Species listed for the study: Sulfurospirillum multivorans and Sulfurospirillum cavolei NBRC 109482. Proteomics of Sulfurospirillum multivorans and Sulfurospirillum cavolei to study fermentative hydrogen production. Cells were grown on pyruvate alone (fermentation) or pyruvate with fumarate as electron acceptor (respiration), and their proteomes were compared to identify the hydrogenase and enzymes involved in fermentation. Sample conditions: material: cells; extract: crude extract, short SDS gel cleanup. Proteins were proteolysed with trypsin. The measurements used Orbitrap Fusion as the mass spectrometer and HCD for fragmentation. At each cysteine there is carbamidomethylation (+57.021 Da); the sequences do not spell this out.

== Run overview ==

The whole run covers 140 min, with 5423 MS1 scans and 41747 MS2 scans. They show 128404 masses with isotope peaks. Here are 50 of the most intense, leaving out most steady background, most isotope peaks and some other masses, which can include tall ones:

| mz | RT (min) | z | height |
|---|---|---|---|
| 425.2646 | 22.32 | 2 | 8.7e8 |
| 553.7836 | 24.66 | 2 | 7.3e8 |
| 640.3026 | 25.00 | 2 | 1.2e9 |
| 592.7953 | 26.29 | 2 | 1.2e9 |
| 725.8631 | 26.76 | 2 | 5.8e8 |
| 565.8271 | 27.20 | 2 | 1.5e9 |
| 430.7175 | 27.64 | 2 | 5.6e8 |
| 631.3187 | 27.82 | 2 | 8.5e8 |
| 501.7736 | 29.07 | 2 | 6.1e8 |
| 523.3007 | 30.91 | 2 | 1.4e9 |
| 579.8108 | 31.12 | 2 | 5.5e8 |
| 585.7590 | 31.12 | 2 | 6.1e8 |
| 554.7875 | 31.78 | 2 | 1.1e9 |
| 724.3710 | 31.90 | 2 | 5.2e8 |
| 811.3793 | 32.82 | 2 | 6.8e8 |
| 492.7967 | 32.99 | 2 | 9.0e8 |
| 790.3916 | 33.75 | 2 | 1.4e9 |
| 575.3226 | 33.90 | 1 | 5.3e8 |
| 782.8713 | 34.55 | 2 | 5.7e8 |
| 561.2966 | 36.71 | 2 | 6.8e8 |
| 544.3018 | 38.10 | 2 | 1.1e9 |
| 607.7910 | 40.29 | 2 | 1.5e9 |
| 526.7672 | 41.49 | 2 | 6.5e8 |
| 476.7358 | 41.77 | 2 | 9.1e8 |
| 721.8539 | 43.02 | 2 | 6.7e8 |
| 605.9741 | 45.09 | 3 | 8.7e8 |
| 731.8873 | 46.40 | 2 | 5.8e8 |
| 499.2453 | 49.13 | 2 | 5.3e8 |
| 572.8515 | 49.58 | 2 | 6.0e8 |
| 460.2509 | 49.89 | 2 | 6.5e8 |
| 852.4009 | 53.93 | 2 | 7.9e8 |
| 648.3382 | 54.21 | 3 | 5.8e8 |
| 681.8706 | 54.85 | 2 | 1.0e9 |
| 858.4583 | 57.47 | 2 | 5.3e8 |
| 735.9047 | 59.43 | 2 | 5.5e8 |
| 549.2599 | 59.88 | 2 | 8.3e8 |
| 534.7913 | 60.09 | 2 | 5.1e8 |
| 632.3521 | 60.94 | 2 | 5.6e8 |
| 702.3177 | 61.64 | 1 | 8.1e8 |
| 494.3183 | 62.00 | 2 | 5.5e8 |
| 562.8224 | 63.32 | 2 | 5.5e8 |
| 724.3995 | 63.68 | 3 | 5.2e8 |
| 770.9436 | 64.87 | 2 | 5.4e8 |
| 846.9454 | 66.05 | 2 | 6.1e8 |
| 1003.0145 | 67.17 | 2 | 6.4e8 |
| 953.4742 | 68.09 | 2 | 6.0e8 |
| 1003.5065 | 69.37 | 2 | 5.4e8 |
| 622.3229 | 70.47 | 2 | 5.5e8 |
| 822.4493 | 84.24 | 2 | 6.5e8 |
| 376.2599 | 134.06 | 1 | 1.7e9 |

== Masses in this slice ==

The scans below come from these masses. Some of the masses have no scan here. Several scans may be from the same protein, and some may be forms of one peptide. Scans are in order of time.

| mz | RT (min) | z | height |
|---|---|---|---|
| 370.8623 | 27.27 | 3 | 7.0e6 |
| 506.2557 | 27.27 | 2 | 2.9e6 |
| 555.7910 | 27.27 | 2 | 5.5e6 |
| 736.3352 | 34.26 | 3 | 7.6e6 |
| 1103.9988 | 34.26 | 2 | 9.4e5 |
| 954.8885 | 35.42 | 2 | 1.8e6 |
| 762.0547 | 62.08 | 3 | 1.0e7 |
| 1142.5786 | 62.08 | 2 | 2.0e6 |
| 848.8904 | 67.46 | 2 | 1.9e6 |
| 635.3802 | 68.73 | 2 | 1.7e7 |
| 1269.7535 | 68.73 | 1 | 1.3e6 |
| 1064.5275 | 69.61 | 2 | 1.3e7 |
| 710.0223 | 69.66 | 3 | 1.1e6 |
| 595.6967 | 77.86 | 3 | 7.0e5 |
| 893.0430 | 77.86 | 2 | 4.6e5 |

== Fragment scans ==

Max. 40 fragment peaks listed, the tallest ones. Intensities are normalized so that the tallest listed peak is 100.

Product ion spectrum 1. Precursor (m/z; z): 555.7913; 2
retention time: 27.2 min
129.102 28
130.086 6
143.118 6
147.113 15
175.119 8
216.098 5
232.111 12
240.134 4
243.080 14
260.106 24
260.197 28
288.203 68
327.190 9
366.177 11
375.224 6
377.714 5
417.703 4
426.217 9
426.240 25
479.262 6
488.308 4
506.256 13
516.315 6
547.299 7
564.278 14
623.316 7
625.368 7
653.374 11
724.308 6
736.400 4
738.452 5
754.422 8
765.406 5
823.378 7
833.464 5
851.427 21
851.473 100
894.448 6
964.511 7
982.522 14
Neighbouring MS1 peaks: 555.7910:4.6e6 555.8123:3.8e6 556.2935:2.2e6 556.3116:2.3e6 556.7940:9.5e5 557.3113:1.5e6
Proposed peptide: VCPTHIDIR
P(correct): 99%
Interpreted peaks: 175.119 y1+ | 288.203 y2+ | 516.315 y4+ | 653.374 y5+ | 327.190 y5++ | 754.422 y6+ | 377.714 y6++ | 851.473 y7+ | 426.240 y7++ | 506.256 y8++ | 260.106 b2+ | 823.378 b7+ | 833.464 y7-H2O+ | 232.111 a2+ | 366.177 int HID | 479.262 int HIDI | 564.278 int PTHID

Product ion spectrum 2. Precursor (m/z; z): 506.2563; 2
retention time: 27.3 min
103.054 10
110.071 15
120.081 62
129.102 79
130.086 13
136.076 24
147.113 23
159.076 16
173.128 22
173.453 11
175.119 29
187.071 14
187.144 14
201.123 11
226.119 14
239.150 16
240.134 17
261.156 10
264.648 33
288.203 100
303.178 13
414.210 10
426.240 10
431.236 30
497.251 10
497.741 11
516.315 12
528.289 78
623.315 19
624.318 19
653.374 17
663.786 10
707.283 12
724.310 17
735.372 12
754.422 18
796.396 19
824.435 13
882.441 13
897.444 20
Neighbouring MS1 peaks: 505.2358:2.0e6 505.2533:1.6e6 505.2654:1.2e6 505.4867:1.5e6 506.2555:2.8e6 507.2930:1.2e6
Compared with scan 1, this peptide measures about 99.07 Da lighter. The two peak together, so the shorter may have broken off the longer in the ion source. Recurring here: scan 1's y1+, y2+, y4+, y5+, y6+ and y7++. Shifted by that mass: that scan's b7+ to 724.310 (b6+ here).
Proposed peptide: CPTHIDIR
P(correct): 99%
Interpreted peaks: 175.119 y1+ | 288.203 y2+ | 516.315 y4+ | 653.374 y5+ | 754.422 y6+ | 426.240 y7++ | 724.310 b6+ | 497.251 parent-H2O++ | 497.741 parent-NH3++ | 110.071 H immonium

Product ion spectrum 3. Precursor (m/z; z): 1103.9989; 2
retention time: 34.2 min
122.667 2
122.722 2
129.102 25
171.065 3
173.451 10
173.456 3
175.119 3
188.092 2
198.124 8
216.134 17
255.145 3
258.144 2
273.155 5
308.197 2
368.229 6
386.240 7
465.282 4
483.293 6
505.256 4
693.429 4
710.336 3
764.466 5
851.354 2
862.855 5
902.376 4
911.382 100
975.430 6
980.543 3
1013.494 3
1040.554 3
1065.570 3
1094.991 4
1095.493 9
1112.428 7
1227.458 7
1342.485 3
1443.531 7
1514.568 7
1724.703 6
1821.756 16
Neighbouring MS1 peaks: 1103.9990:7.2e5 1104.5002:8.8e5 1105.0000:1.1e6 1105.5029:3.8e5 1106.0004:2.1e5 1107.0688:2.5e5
Proposed peptide: LGSKPPLATDDCTGCEACVR
P(correct): 99%
Interpreted peaks: 175.119 y1+ | 505.256 y4+ | 851.354 y7+ | 1112.428 y9+ | 1227.458 y10+ | 1342.485 y11+ | 1443.531 y12+ | 1514.568 y13+ | 1724.703 y15+ | 862.855 y15++ | 1821.756 y16+ | 911.382 y16++ | 975.430 y17++ | 258.144 b3+ | 386.240 b4+ | 483.293 b5+ | 693.429 b7+ | 764.466 b8+ | 980.543 b10+ | 902.376 y16-H2O++ | 368.229 b4-H2O+ | 465.282 b5-H2O+ | 1094.991 parent-H2O++ | 1095.493 parent-NH3++ | 198.124 int SK-H2O | 216.134 int SK | 255.145 int GSK-H2O | 273.155 int GSK | 308.197 int PPL

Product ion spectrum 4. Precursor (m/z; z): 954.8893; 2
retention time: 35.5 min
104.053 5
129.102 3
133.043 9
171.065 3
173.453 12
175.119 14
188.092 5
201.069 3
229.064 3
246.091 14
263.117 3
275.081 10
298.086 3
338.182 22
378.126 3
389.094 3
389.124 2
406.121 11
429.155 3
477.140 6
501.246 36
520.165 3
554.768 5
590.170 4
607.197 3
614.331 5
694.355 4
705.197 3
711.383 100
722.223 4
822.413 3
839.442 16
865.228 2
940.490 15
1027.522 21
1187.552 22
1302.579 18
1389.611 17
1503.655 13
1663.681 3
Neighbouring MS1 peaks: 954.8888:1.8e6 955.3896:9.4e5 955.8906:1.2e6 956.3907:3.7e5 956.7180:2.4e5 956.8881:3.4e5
Proposed peptide: MNCNSDCSTQPIYYR
P(correct): 99%
Interpreted peaks: 175.119 y1+ | 338.182 y2+ | 501.246 y3+ | 614.331 y4+ | 711.383 y5+ | 839.442 y6+ | 940.490 y7+ | 1027.522 y8+ | 1187.552 y9+ | 1302.579 y10+ | 1389.611 y11+ | 1503.655 y12+ | 1663.681 y13+ | 246.091 b2+ | 406.121 b3+ | 520.165 b4+ | 607.197 b5+ | 722.223 b6+ | 694.355 y5-NH3+ | 822.413 y6-NH3+ | 229.064 b2-NH3+ | 389.094 b3-NH3+ | 590.170 b5-NH3+ | 705.197 b6-NH3+ | 865.228 b7-NH3+ | 378.126 a3+ | 275.081 int NC | 389.124 int NCN | 477.140 int CNSD | 104.053 M immonium | 133.043 C(cam) immonium

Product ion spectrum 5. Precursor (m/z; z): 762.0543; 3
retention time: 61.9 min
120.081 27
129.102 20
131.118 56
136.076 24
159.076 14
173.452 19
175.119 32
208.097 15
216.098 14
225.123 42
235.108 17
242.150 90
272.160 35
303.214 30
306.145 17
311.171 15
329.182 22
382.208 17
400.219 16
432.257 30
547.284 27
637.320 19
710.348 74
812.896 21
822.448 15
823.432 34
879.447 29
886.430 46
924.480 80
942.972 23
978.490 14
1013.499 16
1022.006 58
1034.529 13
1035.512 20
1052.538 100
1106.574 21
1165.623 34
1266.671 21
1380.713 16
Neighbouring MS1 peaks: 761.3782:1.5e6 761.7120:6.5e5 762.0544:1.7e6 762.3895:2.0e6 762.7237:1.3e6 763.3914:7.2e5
Proposed peptide: IQSALFDENTIQTIYDEKR
P(correct): 99%
Interpreted peaks: 175.119 y1+ | 303.214 y2+ | 432.257 y3+ | 547.284 y4+ | 710.348 y5+ | 823.432 y6+ | 924.480 y7+ | 1052.538 y8+ | 1165.623 y9+ | 1266.671 y10+ | 1380.713 y11+ | 812.896 y13++ | 886.430 y14++ | 942.972 y15++ | 978.490 y16++ | 1022.006 y17++ | 242.150 b2+ | 329.182 b3+ | 400.219 b4+ | 1034.529 y8-H2O+ | 1035.512 y8-NH3+ | 1013.499 y17-NH3++ | 225.123 b2-NH3+ | 311.171 b3-H2O+ | 382.208 b4-H2O+ | 159.076 int SA | 216.098 int QS | 272.160 int SAL | 120.081 F immonium | 136.076 Y immonium

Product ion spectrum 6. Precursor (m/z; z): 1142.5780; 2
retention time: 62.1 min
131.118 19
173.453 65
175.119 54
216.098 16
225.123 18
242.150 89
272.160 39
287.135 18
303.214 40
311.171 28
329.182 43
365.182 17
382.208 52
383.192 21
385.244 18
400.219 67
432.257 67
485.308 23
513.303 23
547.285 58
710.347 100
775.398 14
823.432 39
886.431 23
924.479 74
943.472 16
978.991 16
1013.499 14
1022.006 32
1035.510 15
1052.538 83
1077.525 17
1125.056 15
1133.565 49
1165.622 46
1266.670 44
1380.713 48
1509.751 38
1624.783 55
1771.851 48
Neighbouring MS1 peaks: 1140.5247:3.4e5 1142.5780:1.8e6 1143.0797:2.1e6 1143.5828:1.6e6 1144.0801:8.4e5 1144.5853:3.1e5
Same neutral mass as scan 5, in a different charge state and at about the same time. Shared peaks include scan 5's y6+, y7+, y8+, y9+, y10+, y11+, y14++ and y17++.
Proposed peptide: IQSALFDENTIQTIYDEKR
P(correct): 99%
Interpreted peaks: 175.119 y1+ | 303.214 y2+ | 432.257 y3+ | 547.285 y4+ | 710.347 y5+ | 823.432 y6+ | 924.479 y7+ | 1052.538 y8+ | 1165.622 y9+ | 1266.670 y10+ | 1380.713 y11+ | 1509.751 y12+ | 1624.783 y13+ | 1771.851 y14+ | 886.431 y14++ | 1022.006 y17++ | 242.150 b2+ | 329.182 b3+ | 400.219 b4+ | 513.303 b5+ | 775.398 b7+ | 1035.510 y8-NH3+ | 1013.499 y17-NH3++ | 1077.525 y18-NH3++ | 225.123 b2-NH3+ | 311.171 b3-H2O+ | 382.208 b4-H2O+ | 383.192 b4-NH3+ | 485.308 a5+ | 1133.565 parent-H2O++ | 216.098 int QS | 272.160 int SAL | 287.135 int QSA

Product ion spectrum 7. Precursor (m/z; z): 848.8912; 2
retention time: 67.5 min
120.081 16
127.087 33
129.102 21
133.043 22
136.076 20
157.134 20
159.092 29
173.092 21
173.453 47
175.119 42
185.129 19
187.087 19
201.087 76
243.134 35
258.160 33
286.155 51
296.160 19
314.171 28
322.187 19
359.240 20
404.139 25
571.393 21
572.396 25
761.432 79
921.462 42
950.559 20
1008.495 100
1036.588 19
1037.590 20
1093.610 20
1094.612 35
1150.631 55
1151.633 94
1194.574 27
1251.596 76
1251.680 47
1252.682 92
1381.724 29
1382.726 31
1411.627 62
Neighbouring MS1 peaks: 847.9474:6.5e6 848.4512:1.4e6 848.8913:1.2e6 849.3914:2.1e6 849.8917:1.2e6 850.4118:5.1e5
Proposed peptide: VWCGWSCPQTIFR
P(correct): 99%
Interpreted peaks: 175.119 y1+ | 322.187 y2+ | 761.432 y6+ | 921.462 y7+ | 1008.495 y8+ | 1194.574 y9+ | 1251.596 y10+ | 1411.627 y11+ | 286.155 b2+ | 258.160 a2+ | 404.139 int WCG | 120.081 F immonium | 133.043 C(cam) immonium | 159.092 W immonium

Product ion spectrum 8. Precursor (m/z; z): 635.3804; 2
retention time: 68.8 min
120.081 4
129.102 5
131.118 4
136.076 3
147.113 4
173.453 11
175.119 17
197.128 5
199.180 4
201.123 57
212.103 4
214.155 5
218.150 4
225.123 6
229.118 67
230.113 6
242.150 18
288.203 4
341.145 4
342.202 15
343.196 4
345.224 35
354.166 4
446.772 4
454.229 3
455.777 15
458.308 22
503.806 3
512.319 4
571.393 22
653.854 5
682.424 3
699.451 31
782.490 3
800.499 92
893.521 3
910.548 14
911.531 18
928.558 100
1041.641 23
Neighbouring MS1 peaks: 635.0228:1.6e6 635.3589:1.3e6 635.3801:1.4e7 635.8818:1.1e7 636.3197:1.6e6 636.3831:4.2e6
Proposed peptide: DLIQTQLLGIR
P(correct): 99%
Interpreted peaks: 175.119 y1+ | 288.203 y2+ | 345.224 y3+ | 458.308 y4+ | 571.393 y5+ | 699.451 y6+ | 800.499 y7+ | 928.558 y8+ | 1041.641 y9+ | 229.118 b2+ | 342.202 b3+ | 682.424 y6-NH3+ | 782.490 y7-H2O+ | 910.548 y8-H2O+ | 911.531 y8-NH3+ | 455.777 y8-H2O++ | 512.319 y9-H2O++ | 201.123 a2+ | 212.103 int QT-H2O | 214.155 int IQ-CO | 230.113 int QT | 242.150 int IQ | 343.196 int IQT

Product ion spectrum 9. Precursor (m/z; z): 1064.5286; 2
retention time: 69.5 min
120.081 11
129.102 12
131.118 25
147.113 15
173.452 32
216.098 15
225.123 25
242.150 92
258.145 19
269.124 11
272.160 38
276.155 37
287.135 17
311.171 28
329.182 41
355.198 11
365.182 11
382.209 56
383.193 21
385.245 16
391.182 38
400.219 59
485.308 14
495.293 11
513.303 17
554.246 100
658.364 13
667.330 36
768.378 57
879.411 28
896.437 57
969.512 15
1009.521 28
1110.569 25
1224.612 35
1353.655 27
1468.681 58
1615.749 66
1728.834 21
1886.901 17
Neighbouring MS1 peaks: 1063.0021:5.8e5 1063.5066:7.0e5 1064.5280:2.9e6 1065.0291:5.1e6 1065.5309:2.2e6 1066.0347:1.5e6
Relative to scan 5, this peptide measures about 156.10 Da lighter. Recurring here: that scan's b2+, b3+ and b4+. Shifted by that mass: that scan's y2+ to 147.113 (y1+ here), y3+ to 276.155 (y2+ here), y4+ to 391.182 (y3+ here), y5+ to 554.246 (y4+ here), y6+ to 667.330 (y5+ here).
Proposed peptide: IQSALFDENTIQTIYDEK
P(correct): 99%
Interpreted peaks: 147.113 y1+ | 276.155 y2+ | 391.182 y3+ | 554.246 y4+ | 667.330 y5+ | 768.378 y6+ | 896.437 y7+ | 1009.521 y8+ | 1110.569 y9+ | 1224.612 y10+ | 1353.655 y11+ | 1468.681 y12+ | 1615.749 y13+ | 1728.834 y14+ | 1886.901 y16+ | 242.150 b2+ | 329.182 b3+ | 400.219 b4+ | 513.303 b5+ | 129.102 y1-H2O+ | 258.145 y2-H2O+ | 879.411 y7-NH3+ | 225.123 b2-NH3+ | 311.171 b3-H2O+ | 382.209 b4-H2O+ | 383.193 b4-NH3+ | 495.293 b5-H2O+ | 485.308 a5+ | 216.098 int QS | 269.124 int QSA-H2O | 272.160 int SAL | 287.135 int QSA | 120.081 F immonium

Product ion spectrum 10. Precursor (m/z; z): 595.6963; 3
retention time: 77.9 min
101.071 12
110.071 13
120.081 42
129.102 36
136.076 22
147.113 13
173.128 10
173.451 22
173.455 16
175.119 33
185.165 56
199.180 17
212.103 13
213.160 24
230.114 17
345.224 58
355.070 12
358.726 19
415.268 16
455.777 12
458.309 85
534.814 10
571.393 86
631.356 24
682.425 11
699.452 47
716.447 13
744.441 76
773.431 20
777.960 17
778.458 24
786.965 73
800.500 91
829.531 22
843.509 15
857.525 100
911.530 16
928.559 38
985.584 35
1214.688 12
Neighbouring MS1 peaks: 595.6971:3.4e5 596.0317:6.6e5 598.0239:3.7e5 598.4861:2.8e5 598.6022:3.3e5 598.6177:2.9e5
Relative to scan 8, the neutral mass is about 515.32 Da heavier. Recurring here: scan 8's y1+, y3+, y4+, y5+, y6+, y7+ and y8+. Moved by the same mass: that scan's b2+ to 744.441 (b6+ here), b3+ to 857.525 (b7+ here).
Proposed peptide: VIFRDLIQTQLLGIR
P(correct): 99%
Interpreted peaks: 175.119 y1+ | 345.224 y3+ | 458.309 y4+ | 571.393 y5+ | 699.452 y6+ | 800.500 y7+ | 928.559 y8+ | 786.965 y13++ | 843.509 y14++ | 213.160 b2+ | 631.356 b5+ | 744.441 b6+ | 857.525 b7+ | 985.584 b8+ | 1214.688 b10+ | 682.425 y6-NH3+ | 911.530 y8-NH3+ | 455.777 y8-H2O++ | 777.960 y13-H2O++ | 778.458 y13-NH3++ | 534.814 b9-H2O++ | 185.165 a2+ | 716.447 a6+ | 829.531 a7+ | 212.103 int QT-H2O | 230.114 int QT | 101.071 Q immonium | 120.081 F immonium

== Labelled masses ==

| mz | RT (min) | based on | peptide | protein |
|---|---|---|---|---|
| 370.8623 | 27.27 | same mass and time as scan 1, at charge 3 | VCPTHIDIR | FixG-like membrane-integral 4Fe4S cluster protein (A0AA86AIP3) |
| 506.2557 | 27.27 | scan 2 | CPTHIDIR | FixG-like membrane-integral 4Fe4S cluster protein (A0AA86AIP3) |
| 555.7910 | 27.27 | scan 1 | VCPTHIDIR | FixG-like membrane-integral 4Fe4S cluster protein (A0AA86AIP3) |
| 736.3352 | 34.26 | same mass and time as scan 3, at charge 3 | LGSKPPLATDDCTGCEACVR | FixG-like membrane-integral 4Fe4S cluster protein (A0AA86AIP3) |
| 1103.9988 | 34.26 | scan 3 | LGSKPPLATDDCTGCEACVR | FixG-like membrane-integral 4Fe4S cluster protein (A0AA86AIP3) |
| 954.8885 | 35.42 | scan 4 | MNCNSDCSTQPIYYR | FixG-like membrane-integral 4Fe4S cluster protein (A0AA86AIP3) |
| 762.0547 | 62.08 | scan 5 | IQSALFDENTIQTIYDEKR | FixG-like membrane-integral 4Fe4S cluster protein (A0AA86AIP3) |
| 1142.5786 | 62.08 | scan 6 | IQSALFDENTIQTIYDEKR | FixG-like membrane-integral 4Fe4S cluster protein (A0AA86AIP3) |
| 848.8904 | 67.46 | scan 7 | VWCGWSCPQTIFR | FixG-like membrane-integral 4Fe4S cluster protein (A0AA86AIP3) |
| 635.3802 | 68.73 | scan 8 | DLIQTQLLGIR | FixG-like membrane-integral 4Fe4S cluster protein (A0AA86AIP3) |
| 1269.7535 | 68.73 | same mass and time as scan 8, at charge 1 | DLIQTQLLGIR | FixG-like membrane-integral 4Fe4S cluster protein (A0AA86AIP3) |
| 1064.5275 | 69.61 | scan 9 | IQSALFDENTIQTIYDEK | FixG-like membrane-integral 4Fe4S cluster protein (A0AA86AIP3) |
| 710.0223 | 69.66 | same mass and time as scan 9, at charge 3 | IQSALFDENTIQTIYDEK | FixG-like membrane-integral 4Fe4S cluster protein (A0AA86AIP3) |
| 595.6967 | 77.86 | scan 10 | VIFRDLIQTQLLGIR | FixG-like membrane-integral 4Fe4S cluster protein (A0AA86AIP3) |
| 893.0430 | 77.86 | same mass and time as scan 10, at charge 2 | VIFRDLIQTQLLGIR | FixG-like membrane-integral 4Fe4S cluster protein (A0AA86AIP3) |

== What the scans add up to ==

- Scans 1, 2, 3, 4, 5, 6, 7, 8, 9 and 10: 9 peptides of FixG-like membrane-integral 4Fe4S cluster protein (SMUL_0139, A0AA86AIP3). These scans cover residues 1-15, 88-115, 205-223 and 235-263 of its 455 residues.